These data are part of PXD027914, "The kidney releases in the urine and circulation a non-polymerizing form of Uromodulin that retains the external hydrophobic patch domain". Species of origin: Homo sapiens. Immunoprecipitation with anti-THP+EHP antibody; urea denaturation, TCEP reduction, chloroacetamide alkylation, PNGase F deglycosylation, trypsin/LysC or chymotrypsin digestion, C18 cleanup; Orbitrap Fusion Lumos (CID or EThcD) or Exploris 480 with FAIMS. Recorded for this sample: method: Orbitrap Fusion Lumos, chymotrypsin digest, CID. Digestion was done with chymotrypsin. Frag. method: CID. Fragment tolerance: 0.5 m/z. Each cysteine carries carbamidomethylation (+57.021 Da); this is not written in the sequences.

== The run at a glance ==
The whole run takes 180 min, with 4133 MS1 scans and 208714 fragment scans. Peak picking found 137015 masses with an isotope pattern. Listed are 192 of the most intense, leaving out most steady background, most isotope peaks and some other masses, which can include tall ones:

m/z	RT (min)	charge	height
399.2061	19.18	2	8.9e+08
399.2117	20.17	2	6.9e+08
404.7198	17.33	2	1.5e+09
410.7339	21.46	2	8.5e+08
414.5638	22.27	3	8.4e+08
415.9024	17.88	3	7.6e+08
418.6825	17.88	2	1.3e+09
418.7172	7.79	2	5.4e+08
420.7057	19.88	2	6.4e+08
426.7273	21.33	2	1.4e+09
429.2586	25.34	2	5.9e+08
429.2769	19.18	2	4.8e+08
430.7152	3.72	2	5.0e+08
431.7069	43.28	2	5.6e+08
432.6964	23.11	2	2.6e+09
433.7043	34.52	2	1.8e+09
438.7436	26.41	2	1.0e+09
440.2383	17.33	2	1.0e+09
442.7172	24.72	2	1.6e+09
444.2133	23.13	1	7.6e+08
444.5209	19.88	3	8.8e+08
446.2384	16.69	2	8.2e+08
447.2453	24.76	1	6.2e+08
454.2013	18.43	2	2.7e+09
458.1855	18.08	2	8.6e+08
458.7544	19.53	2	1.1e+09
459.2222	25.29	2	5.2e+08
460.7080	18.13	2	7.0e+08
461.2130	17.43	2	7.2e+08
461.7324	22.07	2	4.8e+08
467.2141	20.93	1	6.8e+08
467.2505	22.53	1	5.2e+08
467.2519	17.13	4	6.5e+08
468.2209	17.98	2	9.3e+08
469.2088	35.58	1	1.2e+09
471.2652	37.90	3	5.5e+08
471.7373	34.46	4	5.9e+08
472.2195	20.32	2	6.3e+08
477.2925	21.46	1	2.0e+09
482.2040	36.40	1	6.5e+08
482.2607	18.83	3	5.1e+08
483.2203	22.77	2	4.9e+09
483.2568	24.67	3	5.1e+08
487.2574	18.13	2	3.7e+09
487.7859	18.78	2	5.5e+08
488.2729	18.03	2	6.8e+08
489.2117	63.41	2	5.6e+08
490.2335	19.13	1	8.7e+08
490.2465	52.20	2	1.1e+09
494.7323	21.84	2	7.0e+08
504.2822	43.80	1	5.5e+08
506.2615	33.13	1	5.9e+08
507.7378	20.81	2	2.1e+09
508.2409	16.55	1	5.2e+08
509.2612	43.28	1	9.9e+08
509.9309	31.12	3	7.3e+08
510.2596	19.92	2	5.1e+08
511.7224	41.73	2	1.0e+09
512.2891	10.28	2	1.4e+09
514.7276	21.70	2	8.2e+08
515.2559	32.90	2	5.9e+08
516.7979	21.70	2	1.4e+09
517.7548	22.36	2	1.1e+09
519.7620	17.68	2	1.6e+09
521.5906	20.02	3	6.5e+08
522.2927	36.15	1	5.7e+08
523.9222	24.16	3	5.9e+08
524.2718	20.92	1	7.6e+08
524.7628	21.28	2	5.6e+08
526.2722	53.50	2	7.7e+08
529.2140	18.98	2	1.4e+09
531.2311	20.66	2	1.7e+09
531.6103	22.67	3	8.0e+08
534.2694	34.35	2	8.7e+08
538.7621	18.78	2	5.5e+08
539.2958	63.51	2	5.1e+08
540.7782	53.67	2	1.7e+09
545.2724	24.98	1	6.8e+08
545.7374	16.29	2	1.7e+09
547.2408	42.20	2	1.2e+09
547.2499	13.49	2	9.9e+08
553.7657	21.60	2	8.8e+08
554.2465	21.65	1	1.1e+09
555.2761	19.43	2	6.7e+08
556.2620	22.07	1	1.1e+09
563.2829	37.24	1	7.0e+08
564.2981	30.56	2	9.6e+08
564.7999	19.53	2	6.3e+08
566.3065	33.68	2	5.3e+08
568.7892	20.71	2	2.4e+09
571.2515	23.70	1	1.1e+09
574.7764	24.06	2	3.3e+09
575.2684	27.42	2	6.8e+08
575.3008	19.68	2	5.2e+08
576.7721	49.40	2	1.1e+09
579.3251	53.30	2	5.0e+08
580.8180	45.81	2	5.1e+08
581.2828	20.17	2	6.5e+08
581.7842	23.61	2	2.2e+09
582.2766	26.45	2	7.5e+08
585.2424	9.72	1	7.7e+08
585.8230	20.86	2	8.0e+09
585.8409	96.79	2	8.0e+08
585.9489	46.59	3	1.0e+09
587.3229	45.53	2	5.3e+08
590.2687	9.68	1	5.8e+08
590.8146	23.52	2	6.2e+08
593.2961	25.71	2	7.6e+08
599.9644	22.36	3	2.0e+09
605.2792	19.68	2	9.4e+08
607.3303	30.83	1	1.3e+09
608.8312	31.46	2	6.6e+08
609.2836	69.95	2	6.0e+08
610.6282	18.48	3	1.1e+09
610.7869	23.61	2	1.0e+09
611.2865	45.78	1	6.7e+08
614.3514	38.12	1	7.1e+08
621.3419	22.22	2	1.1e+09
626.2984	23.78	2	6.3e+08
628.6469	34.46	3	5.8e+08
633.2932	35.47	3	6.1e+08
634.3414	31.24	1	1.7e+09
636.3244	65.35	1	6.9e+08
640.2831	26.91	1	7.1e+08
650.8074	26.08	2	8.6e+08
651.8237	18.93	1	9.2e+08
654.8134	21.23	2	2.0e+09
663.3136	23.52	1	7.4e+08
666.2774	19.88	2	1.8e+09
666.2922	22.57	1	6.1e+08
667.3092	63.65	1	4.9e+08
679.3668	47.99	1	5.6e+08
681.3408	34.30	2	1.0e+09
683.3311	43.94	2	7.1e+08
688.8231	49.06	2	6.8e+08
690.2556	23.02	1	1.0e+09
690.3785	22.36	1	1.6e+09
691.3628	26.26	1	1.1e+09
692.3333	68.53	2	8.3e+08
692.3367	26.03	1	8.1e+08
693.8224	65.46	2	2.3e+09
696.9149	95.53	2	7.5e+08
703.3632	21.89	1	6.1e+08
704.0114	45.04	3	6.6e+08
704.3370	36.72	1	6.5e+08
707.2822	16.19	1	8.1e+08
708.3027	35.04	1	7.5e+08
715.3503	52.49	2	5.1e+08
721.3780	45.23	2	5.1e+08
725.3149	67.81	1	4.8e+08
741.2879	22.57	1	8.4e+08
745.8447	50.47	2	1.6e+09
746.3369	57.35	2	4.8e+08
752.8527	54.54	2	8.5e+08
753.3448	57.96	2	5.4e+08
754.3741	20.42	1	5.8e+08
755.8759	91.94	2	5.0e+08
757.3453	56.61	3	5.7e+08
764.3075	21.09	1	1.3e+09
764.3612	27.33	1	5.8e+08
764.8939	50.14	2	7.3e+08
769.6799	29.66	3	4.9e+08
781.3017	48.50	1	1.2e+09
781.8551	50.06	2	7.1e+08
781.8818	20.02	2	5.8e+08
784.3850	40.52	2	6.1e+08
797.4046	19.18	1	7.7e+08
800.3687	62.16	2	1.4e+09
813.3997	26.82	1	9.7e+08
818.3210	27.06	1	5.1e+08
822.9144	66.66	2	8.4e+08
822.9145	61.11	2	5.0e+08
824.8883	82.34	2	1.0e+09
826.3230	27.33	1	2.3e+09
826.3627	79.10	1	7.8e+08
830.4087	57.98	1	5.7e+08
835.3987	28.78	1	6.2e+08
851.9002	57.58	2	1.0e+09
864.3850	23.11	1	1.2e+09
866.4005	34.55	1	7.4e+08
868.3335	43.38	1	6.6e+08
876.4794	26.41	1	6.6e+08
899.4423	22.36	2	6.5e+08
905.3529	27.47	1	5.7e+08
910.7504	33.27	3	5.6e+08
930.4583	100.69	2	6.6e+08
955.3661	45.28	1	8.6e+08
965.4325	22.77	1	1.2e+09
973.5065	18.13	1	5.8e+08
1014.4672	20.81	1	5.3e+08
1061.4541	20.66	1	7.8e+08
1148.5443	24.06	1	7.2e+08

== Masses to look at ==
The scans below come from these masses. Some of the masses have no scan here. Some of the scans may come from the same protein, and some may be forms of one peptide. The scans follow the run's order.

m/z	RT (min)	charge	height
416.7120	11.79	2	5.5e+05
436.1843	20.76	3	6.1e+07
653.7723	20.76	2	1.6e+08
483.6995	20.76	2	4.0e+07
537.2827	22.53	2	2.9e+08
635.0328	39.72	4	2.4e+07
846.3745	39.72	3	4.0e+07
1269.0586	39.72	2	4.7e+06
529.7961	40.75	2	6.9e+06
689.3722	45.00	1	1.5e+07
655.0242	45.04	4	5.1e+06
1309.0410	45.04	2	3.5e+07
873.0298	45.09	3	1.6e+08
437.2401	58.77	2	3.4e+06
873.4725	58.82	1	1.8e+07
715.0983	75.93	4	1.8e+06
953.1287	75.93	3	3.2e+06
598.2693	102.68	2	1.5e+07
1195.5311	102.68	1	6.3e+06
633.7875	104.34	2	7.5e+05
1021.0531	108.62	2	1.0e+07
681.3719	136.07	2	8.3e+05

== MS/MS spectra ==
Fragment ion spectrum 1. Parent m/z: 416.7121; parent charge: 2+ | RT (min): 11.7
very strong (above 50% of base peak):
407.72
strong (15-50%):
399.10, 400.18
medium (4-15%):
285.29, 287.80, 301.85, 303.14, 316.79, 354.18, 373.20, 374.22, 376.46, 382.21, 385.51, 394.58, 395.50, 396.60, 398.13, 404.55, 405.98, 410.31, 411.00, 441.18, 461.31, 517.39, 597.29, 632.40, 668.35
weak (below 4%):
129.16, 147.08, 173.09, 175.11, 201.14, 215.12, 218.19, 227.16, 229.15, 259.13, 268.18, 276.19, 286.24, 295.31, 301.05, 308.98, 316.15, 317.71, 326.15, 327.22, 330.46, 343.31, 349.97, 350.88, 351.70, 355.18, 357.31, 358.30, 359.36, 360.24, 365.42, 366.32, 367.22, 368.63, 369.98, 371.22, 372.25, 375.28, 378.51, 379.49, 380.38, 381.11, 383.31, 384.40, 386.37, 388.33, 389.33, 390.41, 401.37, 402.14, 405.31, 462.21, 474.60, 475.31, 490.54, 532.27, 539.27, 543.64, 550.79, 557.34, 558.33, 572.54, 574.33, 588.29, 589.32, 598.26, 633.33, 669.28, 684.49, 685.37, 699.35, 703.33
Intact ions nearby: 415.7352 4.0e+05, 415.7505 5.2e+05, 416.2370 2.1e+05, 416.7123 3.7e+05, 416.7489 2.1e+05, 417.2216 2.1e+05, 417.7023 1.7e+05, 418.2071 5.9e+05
Candidate: EEISRAQ
How sure: confident, 99%
Protein: Alpha-2-HS-glycoprotein (AHSG, P02765)
Peak identities:
y1: 147.08
y2: 218.19
y3: 374.22
y4: 461.31
y5: 574.33
y6: 703.33
b3-H2O: 354.18
b4-H2O: 441.18
b5-H2O: 597.29
b6-H2O: 668.35
precursor-H2O++: 407.72
b3-H2O M+1: 355.18
y3 M+1: 375.28
y4 M+1: 462.21

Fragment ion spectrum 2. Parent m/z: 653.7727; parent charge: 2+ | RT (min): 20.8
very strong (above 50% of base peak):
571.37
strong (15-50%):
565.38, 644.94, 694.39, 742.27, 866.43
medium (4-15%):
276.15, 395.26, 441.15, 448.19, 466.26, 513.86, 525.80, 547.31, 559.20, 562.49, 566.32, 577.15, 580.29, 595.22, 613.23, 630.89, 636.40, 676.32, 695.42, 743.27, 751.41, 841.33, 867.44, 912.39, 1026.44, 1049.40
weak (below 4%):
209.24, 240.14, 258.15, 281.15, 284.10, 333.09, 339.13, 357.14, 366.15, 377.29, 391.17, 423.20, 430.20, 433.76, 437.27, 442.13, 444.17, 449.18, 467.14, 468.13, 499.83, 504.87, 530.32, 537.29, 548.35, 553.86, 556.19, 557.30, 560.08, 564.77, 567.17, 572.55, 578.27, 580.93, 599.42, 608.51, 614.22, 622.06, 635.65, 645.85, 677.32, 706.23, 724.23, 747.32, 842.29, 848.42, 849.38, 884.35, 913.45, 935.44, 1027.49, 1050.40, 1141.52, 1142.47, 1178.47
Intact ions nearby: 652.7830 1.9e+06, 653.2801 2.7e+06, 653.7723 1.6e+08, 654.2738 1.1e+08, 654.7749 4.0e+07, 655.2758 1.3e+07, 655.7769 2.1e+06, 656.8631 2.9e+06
Candidate: KEHAVEGDCDF
How sure: confident, 99%
Protein: Alpha-2-HS-glycoprotein (AHSG, P02765)
Peak identities:
y2: 281.15
y3: 441.15
y5: 613.23
y6: 742.27
y7: 841.33
y8: 912.39
y9: 1049.40
b2: 258.15
b3: 395.26
b4: 466.26
b5: 565.38
b6: 694.39
b7: 751.41
b8: 866.43
b9: 1026.44
b9++: 513.86
b10: 1141.52
b10++: 571.37
y3-H2O: 423.20
y5-H2O: 595.22
y6-H2O: 724.23
b3-H2O: 377.29
b4-H2O: 448.19
b5-H2O: 547.31
b6-H2O: 676.32
precursor-H2O++: 644.94
y3 M+1: 442.13
b4 M+1: 467.14
b5 M+1: 566.32
y5 M+1: 614.22
b6 M+1: 695.42
y6 M+1: 743.27
y7 M+1: 842.29
b8 M+1: 867.44
y8 M+1: 913.45
b9 M+1: 1027.49
y9 M+1: 1050.40
b10 M+1: 1142.47

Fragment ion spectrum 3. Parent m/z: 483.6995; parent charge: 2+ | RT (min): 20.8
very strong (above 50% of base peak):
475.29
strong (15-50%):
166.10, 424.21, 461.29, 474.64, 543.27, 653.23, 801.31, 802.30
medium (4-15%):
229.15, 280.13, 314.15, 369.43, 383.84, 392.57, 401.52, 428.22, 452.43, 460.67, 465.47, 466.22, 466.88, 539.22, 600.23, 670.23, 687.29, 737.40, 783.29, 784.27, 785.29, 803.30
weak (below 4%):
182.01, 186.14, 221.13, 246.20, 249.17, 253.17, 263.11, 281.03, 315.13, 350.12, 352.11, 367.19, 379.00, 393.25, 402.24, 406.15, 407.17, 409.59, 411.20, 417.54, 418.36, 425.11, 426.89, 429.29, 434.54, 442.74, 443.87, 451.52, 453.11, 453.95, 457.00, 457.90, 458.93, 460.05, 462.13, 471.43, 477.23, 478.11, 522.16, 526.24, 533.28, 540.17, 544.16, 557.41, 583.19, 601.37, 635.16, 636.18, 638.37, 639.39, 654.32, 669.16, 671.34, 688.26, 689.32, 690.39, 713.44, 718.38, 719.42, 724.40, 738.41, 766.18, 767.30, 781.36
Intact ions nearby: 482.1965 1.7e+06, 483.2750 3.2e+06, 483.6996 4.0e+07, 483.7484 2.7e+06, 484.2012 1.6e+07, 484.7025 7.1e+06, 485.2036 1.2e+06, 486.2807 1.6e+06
Candidate: NAQNN(deam)GSNF
How sure: confident, 99%
Protein: Alpha-2-HS-glycoprotein (AHSG, P02765)
Peak identities:
y1: 166.10
y2: 280.13
y3: 367.19
y4: 424.21
y5: 539.22
y6: 653.23
y7: 781.36
b3: 314.15
b4: 428.22
b5: 543.27
b6: 600.23
b7: 687.29
b8: 801.31
y2-NH3: 263.11
y6-NH3: 636.18
b7-NH3: 670.23
b8-H2O: 783.29
b8-NH3: 784.27
precursor-H2O++: 474.64
y4 M+1: 425.11
b4 M+1: 429.29
y5 M+1: 540.17
b5 M+1: 544.16
b6 M+1: 601.37
y6 M+1: 654.32
b7-NH3 M+1: 671.34
b7 M+1: 688.26
b8-NH3 M+1: 785.29

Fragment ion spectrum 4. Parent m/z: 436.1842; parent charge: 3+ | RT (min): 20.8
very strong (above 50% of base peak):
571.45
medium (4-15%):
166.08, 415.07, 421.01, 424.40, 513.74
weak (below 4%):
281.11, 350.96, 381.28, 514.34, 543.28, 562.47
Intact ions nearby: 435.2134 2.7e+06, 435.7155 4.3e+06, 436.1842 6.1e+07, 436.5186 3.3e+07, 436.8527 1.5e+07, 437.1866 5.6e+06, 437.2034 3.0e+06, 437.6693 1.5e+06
Same neutral mass as scan 2, in a different charge state and at about the same time. The peaks in common include scan 2's b9++, b10++ and y2.
Candidate: KEHAVEGDCDF
How sure: tentative, 60%
Protein: Alpha-2-HS-glycoprotein (AHSG, P02765), if the peptide is right
Peak identities:
y1: 166.08
y2: 281.11
b9++: 513.74
b10++: 571.45
b10+++: 381.28
b10-H2O++: 562.47

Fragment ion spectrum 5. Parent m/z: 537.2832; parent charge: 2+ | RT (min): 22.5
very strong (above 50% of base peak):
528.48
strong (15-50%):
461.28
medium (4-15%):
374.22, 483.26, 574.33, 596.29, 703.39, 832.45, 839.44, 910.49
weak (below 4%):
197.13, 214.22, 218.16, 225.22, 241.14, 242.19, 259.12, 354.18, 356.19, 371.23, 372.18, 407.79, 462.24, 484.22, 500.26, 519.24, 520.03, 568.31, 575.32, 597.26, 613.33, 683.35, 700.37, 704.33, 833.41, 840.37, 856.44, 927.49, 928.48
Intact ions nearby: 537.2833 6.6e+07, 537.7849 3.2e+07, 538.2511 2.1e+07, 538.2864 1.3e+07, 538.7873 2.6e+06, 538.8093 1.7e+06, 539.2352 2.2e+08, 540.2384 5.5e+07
Relative to scan 1, this peptide measures about 241.14 Da heavier. Recurring here: scan 1's y2, y3, y4, y5 and y6.
Candidate: QLEEISRAQ
How sure: confident, 99%
Protein: Alpha-2-HS-glycoprotein (AHSG, P02765)
Peak identities:
y2: 218.16
y3: 374.22
y4: 461.28
y5: 574.33
y6: 703.39
y7: 832.45
b2: 242.19
b4: 500.26
b5: 613.33
b6: 700.37
b7: 856.44
b3-NH3: 354.18
b4-NH3: 483.26
b5-NH3: 596.29
b6-NH3: 683.35
b7-NH3: 839.44
b8-NH3: 910.49
precursor-H2O++: 528.48
y4 M+1: 462.24
b4-NH3 M+1: 484.22
y5 M+1: 575.32
b5-NH3 M+1: 597.26
y6 M+1: 704.33
y7 M+1: 833.41
b7-NH3 M+1: 840.37

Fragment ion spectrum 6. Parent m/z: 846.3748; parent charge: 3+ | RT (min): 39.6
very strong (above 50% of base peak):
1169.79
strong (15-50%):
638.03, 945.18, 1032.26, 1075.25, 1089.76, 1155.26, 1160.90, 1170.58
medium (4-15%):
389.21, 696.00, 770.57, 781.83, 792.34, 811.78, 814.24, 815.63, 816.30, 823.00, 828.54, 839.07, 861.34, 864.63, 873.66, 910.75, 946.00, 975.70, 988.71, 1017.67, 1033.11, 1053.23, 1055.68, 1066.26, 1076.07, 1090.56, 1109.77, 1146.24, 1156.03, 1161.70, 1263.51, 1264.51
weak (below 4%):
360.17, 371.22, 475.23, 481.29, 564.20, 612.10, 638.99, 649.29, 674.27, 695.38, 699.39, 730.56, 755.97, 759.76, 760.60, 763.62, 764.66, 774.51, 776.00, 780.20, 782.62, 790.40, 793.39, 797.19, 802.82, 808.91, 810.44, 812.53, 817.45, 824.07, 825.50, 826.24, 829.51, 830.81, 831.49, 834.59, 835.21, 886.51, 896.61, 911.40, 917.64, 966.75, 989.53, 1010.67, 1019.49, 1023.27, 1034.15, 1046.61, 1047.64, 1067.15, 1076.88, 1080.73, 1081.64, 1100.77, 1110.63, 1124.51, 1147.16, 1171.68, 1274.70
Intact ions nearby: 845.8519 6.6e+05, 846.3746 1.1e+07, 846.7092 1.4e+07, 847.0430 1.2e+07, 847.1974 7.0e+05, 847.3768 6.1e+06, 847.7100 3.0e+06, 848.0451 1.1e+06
Candidate: AKCDSSPDSAEDVRKVCQDCPL
How sure: confident, 99%
Protein: Alpha-2-HS-glycoprotein (AHSG, P02765)
Peak identities:
y3: 389.21
y6: 792.34
y10: 1274.70
y10++: 638.03
y16++: 945.18
y17++: 988.71
y18++: 1032.26
y19++: 1089.76
y20++: 1169.79
y21+++: 823.00
b3: 360.17
b4: 475.23
b6: 649.29
b8: 861.34
b12: 1263.51
b19++: 1075.25
b20++: 1155.26
y20-H2O++ or y20-NH3++: 1160.90
y6 M+1: 793.39
b12 M+1: 1264.51

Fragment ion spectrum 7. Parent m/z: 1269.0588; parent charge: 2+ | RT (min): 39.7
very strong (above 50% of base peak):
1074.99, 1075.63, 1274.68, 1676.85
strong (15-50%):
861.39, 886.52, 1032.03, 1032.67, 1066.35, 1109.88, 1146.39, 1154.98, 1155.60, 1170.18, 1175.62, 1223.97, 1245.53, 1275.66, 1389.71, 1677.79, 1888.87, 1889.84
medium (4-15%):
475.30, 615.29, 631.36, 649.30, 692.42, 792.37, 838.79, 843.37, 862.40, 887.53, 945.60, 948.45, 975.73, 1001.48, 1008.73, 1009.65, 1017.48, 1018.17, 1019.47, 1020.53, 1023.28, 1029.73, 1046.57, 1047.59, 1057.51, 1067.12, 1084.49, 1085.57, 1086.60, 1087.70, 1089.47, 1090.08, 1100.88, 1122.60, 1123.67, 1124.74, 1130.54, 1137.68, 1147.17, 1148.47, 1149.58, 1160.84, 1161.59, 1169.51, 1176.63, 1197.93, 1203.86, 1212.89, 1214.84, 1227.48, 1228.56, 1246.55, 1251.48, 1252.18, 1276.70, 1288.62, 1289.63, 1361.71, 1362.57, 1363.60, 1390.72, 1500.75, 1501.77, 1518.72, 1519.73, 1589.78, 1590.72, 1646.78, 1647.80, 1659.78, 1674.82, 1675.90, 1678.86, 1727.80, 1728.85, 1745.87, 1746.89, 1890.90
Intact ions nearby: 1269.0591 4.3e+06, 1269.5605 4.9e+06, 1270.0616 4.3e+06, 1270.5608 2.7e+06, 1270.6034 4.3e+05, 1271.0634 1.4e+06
The same neutral mass as scan 6, in a different charge state and at about the same time. The peaks in common include that scan's b6, b8, b19++, b20++, y6, y10, y18++ and y20++.
Candidate: AKCDSSPDSAEDVRKVCQDCPL
How sure: confident, 99%
Protein: Alpha-2-HS-glycoprotein (AHSG, P02765)
Peak identities:
y6: 792.37
y9: 1175.62
y10: 1274.68
y11: 1389.71
y13: 1589.78
y14: 1676.85
y16: 1888.87
y18++: 1032.03
y20++: 1169.51
b4: 475.30
b6: 649.30
b8: 861.39
b9: 948.45
b11: 1148.47
b13: 1362.57
b15: 1646.78
b16: 1745.87
b19++: 1074.99
b20++: 1154.98
y5-NH3: 615.29
y14-NH3: 1659.78
b6-H2O: 631.36
b8-H2O: 843.37
b11-H2O: 1130.54
b12-H2O: 1245.53
b16-H2O: 1727.80
b10 or y8: 1019.47
y12 or b14: 1518.72
b8 M+1: 862.40
b11 M+1: 1149.58
y9 M+1: 1176.63
y10 M+1: 1275.66
b13 M+1: 1363.60
y11 M+1: 1390.72
y13 M+1: 1590.72
b15 M+1: 1647.80
y14 M+1: 1677.79
b16 M+1: 1746.89
y16 M+1: 1889.84

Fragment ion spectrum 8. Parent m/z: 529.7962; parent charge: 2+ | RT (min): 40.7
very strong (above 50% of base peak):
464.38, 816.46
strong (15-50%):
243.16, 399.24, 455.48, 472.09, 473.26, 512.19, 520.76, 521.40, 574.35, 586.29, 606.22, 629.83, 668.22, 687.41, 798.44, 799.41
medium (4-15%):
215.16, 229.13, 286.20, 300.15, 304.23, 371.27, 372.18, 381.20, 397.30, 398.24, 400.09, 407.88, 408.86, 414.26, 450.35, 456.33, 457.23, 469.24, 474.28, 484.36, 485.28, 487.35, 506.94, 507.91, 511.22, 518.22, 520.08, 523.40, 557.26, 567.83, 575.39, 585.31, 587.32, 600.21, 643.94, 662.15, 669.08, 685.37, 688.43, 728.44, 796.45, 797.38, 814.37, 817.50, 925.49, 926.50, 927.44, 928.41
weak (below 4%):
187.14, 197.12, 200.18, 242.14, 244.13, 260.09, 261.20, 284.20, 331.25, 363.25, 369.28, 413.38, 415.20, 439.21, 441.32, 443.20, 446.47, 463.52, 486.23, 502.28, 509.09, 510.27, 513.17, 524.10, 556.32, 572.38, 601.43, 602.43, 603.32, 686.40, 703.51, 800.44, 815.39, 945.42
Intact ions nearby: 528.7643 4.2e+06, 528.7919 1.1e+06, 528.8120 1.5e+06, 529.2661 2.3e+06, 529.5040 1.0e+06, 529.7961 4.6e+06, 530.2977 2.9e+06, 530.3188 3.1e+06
Candidate: LEEISRAQL
How sure: confident, 99%
Protein: Alpha-2-HS-glycoprotein (AHSG, P02765)
Peak identities:
y2: 260.09
y3: 331.25
y4: 487.35
y5: 574.35
y6: 687.41
y7: 816.46
y7++: 408.86
y8: 945.42
b2: 243.16
b3: 372.18
b4: 485.28
b5: 572.38
b6: 728.44
b8: 927.44
y2-H2O: 242.14
y5-H2O: 556.32
y5-NH3: 557.26
y7-H2O: 798.44
a2: 215.16
b8++ or y8-H2O++: 464.38
precursor-H2O++: 520.76
b4 M+1: 486.23
y5 M+1: 575.39
y6 M+1: 688.43
y7 M+1: 817.50

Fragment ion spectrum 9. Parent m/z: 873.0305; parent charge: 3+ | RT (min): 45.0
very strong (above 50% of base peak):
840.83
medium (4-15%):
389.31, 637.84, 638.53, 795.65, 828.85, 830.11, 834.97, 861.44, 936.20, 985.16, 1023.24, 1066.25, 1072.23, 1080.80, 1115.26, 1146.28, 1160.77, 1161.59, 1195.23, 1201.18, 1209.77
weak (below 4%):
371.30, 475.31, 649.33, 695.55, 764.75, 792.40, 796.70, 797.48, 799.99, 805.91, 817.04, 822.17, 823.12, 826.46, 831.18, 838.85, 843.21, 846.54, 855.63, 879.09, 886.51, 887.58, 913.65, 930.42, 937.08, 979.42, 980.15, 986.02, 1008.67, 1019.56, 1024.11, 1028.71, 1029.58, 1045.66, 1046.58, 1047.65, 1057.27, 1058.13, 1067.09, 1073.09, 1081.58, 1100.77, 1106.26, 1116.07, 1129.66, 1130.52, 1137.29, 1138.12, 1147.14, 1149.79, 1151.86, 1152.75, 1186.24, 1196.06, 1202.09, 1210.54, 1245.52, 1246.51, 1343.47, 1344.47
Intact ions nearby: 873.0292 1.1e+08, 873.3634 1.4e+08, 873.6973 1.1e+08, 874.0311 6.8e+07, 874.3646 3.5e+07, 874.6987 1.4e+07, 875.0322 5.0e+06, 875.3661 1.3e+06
Compared with scan 7, the neutral mass is about 79.97 Da heavier. Shared peaks include that scan's b4, b6 and b8. Moved by the same mass, divided by the ion's charge: that scan's b19++ to 1115.26, b20++ to 1195.23, y18++ to 1072.23, y20++ to 1209.77.
Candidate: AKCDSSPDS(ph)AEDVRKVCQDCPL
How sure: fairly confident, 95%
Protein: Alpha-2-HS-glycoprotein (AHSG, P02765)
Peak identities:
y3: 389.31
y11++: 695.55
y13++: 795.65
y18++: 1072.23
y19++: 1129.66
y20++: 1209.77
b4: 475.31
b6: 649.33
b8: 861.44
b12: 1343.47
b19++: 1115.26
b20++: 1195.23
y14-H3PO4++: 830.11
y18-H3PO4++: 1023.24
y19-H3PO4++: 1080.80
y20-H3PO4++: 1160.77
b12-H3PO4: 1245.52
b19-H3PO4++: 1066.25
b20-H3PO4++: 1146.28
y16-H3PO4++ or y15++: 936.20
precursor-H3PO4+++: 840.83
b12-H3PO4 M+1: 1246.51

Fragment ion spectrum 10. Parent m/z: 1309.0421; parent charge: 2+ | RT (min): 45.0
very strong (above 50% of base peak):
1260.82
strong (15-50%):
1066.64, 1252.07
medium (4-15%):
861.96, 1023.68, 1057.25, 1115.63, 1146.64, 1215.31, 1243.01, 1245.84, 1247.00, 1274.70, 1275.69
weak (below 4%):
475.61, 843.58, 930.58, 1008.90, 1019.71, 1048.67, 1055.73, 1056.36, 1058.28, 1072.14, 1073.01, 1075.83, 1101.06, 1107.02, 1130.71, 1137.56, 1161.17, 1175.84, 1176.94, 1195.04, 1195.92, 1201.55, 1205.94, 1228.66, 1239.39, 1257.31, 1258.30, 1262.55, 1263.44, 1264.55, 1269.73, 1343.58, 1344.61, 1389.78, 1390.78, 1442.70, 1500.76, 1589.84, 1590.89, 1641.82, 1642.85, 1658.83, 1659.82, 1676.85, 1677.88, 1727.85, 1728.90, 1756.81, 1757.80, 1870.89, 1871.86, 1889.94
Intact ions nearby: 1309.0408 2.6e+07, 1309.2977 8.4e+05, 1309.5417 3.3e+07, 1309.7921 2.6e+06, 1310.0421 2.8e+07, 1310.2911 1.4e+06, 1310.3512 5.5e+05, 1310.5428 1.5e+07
Relative to scan 7, the neutral mass is about 79.97 Da heavier. The peaks in common include scan 7's y10 and y11. Moved by the same mass, divided by the ion's charge: that scan's y18++ to 1072.14.
Candidate: AKCDSS(ph)PDSAEDVRKVCQDCPL
How sure: tentative, 60%
Other contenders: AKCDSSPDS(ph)AEDVRKVCQDCPL [doubtful, 25%]; AKCDS(ph)SPDSAEDVRKVCQDCPL [doubtful, 15%]
Positional isomers that this scan does not fully resolve.
Protein: Alpha-2-HS-glycoprotein (AHSG, P02765)
Peak identities, assuming the first:
y10: 1274.70
y11: 1389.78
y18++: 1072.14
b12: 1343.58
y14-H2O: 1658.83
b16-H3PO4: 1727.85
y10 M+1: 1275.69
y11 M+1: 1390.78
b16-H3PO4 M+1: 1728.90

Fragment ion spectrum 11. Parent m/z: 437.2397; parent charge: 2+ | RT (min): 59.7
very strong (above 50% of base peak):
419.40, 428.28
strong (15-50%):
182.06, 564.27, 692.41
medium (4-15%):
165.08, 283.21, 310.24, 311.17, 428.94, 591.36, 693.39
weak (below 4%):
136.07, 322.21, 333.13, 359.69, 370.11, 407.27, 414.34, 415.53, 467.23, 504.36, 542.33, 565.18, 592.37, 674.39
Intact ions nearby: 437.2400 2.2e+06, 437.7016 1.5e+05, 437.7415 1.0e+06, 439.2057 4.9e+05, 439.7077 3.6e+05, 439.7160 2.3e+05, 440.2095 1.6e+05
Candidate: VPLPPSTY
How sure: confident, 99%
Protein: Alpha-2-HS-glycoprotein (AHSG, P02765)
Peak identities:
y1: 182.06
y2: 283.21
y3: 370.11
y4: 467.23
y5: 564.27
b3: 310.24
b4: 407.27
b5: 504.36
b6: 591.36
b7: 692.41
y1-NH3: 165.08
b7-H2O: 674.39
precursor-H2O++: 428.28
immonium Y: 136.07
y5 M+1: 565.18
b6 M+1: 592.37
b7 M+1: 693.39

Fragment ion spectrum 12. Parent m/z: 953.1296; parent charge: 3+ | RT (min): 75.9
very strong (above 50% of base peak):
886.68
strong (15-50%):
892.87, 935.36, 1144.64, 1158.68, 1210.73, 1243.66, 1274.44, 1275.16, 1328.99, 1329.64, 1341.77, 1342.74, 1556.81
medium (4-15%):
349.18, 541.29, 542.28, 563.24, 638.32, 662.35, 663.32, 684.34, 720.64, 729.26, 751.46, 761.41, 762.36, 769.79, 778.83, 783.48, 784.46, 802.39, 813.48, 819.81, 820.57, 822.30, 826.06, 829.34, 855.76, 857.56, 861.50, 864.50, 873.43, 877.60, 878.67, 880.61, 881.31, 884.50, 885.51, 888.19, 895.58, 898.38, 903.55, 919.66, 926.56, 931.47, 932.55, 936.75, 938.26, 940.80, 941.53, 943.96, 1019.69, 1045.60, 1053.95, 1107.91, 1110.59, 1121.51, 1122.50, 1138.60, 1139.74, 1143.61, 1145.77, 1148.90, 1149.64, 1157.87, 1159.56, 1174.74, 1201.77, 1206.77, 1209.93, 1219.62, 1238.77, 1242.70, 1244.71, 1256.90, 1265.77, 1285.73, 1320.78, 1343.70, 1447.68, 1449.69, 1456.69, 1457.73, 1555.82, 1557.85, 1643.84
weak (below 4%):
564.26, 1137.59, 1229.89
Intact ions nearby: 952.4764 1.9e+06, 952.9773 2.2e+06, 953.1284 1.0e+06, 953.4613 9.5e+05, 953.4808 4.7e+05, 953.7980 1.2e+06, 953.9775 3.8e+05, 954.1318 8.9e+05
Candidate: TVSGTDCVAKEATEAAKCNLLAEKQY
How sure: confident, 99%
Protein: Alpha-2-HS-glycoprotein (AHSG, P02765)
Peak identities:
y5: 638.32
y6: 751.46
y7: 864.50
y9: 1138.60
y15++: 855.76
y18++: 1019.69
y20++: 1148.90
y21++: 1206.77
y23++: 1285.73
y24++: 1328.99
y24+++: 886.68
b12: 1219.62
b14: 1449.69
b20++: 1053.95
b21++: 1110.59
b23++: 1210.73
b24++: 1274.44
b25+++: 892.87
y9-NH3: 1121.51
b8-H2O: 802.39
b9-H2O: 873.43
y9 M+1: 1139.74

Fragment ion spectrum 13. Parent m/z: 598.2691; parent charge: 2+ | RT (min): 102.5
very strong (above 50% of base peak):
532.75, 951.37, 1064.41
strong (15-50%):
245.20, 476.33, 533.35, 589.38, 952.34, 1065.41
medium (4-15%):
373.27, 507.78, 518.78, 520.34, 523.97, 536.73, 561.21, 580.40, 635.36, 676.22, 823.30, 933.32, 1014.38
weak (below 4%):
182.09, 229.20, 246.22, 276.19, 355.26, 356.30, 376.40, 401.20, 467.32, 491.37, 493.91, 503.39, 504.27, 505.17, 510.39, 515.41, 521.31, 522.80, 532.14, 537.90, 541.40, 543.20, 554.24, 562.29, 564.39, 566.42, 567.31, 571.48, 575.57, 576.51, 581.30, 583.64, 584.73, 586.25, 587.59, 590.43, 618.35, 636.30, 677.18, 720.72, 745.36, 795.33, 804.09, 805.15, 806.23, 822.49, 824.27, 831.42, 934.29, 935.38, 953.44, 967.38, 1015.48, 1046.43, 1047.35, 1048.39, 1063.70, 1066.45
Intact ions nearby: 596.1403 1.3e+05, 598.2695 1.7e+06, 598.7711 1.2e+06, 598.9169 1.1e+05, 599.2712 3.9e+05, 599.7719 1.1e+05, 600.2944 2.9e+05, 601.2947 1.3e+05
Candidate: VEGDCDFQLL
How sure: confident, 99%
Protein: Alpha-2-HS-glycoprotein (AHSG, P02765)
Peak identities:
y2: 245.20
y4: 520.34
y5: 635.36
b4: 401.20
b5: 561.21
b6: 676.22
b7: 823.30
b8: 951.37
b9: 1064.41
y3-H2O: 355.26
b7-NH3: 806.23
b8-H2O: 933.32
b9-H2O: 1046.43
b9-NH3: 1047.35
precursor-H2O++: 589.38
y4 M+1: 521.31
b5 M+1: 562.29
y5 M+1: 636.30
b6 M+1: 677.18
b7 M+1: 824.27
b8 M+1: 952.34
b9-NH3 M+1: 1048.39
b9 M+1: 1065.41

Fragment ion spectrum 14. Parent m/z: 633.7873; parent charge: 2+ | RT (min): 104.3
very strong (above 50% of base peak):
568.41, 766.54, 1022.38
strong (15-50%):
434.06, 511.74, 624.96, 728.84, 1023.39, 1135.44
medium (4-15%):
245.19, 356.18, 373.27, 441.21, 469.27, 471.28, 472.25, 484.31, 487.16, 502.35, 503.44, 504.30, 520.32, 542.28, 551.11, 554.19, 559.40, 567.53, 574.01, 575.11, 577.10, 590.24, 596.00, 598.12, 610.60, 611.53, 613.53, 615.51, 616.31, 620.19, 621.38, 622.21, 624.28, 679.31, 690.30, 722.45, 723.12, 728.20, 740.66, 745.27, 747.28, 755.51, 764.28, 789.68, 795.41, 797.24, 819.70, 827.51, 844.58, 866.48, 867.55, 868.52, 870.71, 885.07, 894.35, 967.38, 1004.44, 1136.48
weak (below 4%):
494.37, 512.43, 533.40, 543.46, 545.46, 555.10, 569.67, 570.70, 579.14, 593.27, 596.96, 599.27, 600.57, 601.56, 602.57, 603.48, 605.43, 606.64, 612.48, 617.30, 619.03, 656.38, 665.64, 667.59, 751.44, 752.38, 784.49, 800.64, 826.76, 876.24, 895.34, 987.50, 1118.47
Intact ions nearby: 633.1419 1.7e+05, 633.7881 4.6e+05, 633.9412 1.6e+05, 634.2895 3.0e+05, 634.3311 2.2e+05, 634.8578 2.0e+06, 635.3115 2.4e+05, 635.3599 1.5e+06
Relative to scan 13, the neutral mass is about 71.04 Da heavier. The peaks in common include scan 13's y2 and y4. Shifted by that mass: that scan's b4 to 472.25 (b5 here), b6 to 747.28 (b7 here), b7 to 894.35 (b8 here), b8 to 1022.38 (b9 here), b9 to 1135.44 (b10 here).
Candidate: AVEGDCDFQLL
How sure: confident, 99%
Protein: Alpha-2-HS-glycoprotein (AHSG, P02765)
Peak identities:
y2: 245.19
y3: 373.27
y4: 520.32
y6: 795.41
y8: 967.38
b5: 472.25
b7: 747.28
b8: 894.35
b9: 1022.38
b10: 1135.44
y3-NH3: 356.18
y4-H2O: 502.35
b8-H2O: 876.24
b9-H2O: 1004.44
b10-NH3: 1118.47
precursor-H2O++: 624.96
b8 M+1: 895.34
b9 M+1: 1023.39
b10 M+1: 1136.48

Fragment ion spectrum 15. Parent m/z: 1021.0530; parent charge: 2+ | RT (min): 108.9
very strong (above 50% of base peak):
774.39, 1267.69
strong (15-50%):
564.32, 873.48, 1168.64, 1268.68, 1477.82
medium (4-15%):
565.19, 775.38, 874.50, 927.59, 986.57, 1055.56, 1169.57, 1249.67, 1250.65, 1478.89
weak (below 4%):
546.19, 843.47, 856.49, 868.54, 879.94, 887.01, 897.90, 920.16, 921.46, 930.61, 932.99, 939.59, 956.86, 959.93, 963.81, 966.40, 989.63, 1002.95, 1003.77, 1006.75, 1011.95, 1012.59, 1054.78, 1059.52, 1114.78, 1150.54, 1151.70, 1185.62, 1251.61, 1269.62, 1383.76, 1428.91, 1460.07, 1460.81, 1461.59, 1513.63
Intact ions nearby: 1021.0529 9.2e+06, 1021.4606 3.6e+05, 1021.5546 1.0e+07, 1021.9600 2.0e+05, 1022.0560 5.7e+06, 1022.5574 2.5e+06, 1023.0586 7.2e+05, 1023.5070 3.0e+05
Candidate: QLEEISRAQLVPLPPSTY
How sure: confident, 99%
Protein: Alpha-2-HS-glycoprotein (AHSG, P02765)
Peak identities:
y5: 564.32
y7: 774.39
y8: 873.48
y9: 986.57
y10: 1114.78
b8: 927.59
b9: 1055.56
b10: 1168.64
b11: 1267.69
b13: 1477.82
b17++: 930.61
b10-NH3: 1151.70
b11-H2O: 1249.67
b11-NH3: 1250.65
b13-NH3: 1460.81
y5 M+1: 565.19
y7 M+1: 775.38
y8 M+1: 874.50
b10 M+1: 1169.57
b11-NH3 M+1: 1251.61
b11 M+1: 1268.68
b13 M+1: 1478.89

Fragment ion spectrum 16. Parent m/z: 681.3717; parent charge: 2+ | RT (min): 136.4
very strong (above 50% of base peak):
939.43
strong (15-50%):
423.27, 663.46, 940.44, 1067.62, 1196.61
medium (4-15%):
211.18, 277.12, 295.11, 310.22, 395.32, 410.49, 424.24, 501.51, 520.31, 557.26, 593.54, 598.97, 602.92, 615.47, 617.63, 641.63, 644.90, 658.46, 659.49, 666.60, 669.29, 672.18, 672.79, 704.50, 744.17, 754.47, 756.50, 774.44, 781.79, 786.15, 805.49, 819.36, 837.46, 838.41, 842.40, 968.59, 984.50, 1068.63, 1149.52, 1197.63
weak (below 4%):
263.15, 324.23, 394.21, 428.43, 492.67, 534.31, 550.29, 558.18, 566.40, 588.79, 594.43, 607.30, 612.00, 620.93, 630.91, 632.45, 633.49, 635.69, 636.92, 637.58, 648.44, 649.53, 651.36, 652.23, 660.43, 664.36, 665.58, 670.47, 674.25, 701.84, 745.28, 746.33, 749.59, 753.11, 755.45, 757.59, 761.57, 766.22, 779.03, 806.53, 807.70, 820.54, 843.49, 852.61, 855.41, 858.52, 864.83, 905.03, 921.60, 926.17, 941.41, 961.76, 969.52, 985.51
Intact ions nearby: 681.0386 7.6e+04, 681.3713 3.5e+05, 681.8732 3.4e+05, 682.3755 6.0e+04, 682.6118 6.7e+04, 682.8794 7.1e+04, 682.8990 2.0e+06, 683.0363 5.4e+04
Candidate: LVPLPPSTYVEF
How sure: confident, 99%
Protein: Alpha-2-HS-glycoprotein (AHSG, P02765)
Peak identities:
y2: 295.11
y3: 394.21
y4: 557.26
y5: 658.46
y7: 842.40
y8: 939.43
y10: 1149.52
b3: 310.22
b4: 423.27
b5: 520.31
b7: 704.50
b8: 805.49
b9: 968.59
b10: 1067.62
b11: 1196.61
y2-H2O: 277.12
a4: 395.32
precursor-H2O++: 672.18
b4 M+1: 424.24
y4 M+1: 558.18
y5 M+1: 659.49
b8 M+1: 806.53
y7 M+1: 843.49
y8 M+1: 940.44
b9 M+1: 969.52
b10 M+1: 1068.63
b11 M+1: 1197.63

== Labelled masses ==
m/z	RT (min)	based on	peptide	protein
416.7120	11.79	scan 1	EEISRAQ	AHSG
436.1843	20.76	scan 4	KEHAVEGDCDF (uncertain)	AHSG, if the peptide is right
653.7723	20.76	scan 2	KEHAVEGDCDF	AHSG
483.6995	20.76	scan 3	NAQNN(deam)GSNF	AHSG
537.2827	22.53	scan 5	QLEEISRAQ	AHSG
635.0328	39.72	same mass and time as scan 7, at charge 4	AKCDSSPDSAEDVRKVCQDCPL	AHSG
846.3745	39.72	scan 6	AKCDSSPDSAEDVRKVCQDCPL	AHSG
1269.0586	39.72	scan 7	AKCDSSPDSAEDVRKVCQDCPL	AHSG
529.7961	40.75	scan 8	LEEISRAQL	AHSG
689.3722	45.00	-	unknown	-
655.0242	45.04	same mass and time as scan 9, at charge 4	AKCDSSPDS(ph)AEDVRKVCQDCPL	AHSG
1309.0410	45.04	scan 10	AKCDSS(ph)PDSAEDVRKVCQDCPL (site uncertain)	AHSG
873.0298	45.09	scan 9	AKCDSSPDS(ph)AEDVRKVCQDCPL	AHSG
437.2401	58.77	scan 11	VPLPPSTY	AHSG
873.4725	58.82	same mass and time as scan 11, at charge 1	VPLPPSTY	AHSG
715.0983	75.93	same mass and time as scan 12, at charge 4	TVSGTDCVAKEATEAAKCNLLAEKQY	AHSG
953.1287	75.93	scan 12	TVSGTDCVAKEATEAAKCNLLAEKQY	AHSG
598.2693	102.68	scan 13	VEGDCDFQLL	AHSG
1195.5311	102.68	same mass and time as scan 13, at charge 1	VEGDCDFQLL	AHSG
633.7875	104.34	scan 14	AVEGDCDFQLL	AHSG
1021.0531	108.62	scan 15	QLEEISRAQLVPLPPSTY	AHSG
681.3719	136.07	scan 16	LVPLPPSTYVEF	AHSG

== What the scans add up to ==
- Scans 1, 2, 3, 5, 6, 7, 8, 9, 10, 11, 12, 13, 14, 15 and 16: 12 peptides of Alpha-2-HS-glycoprotein (AHSG, P02765). These scans cover residues 106-119, 130-151 and 172-227 of its 367 residues. Scan 4 may belong here too.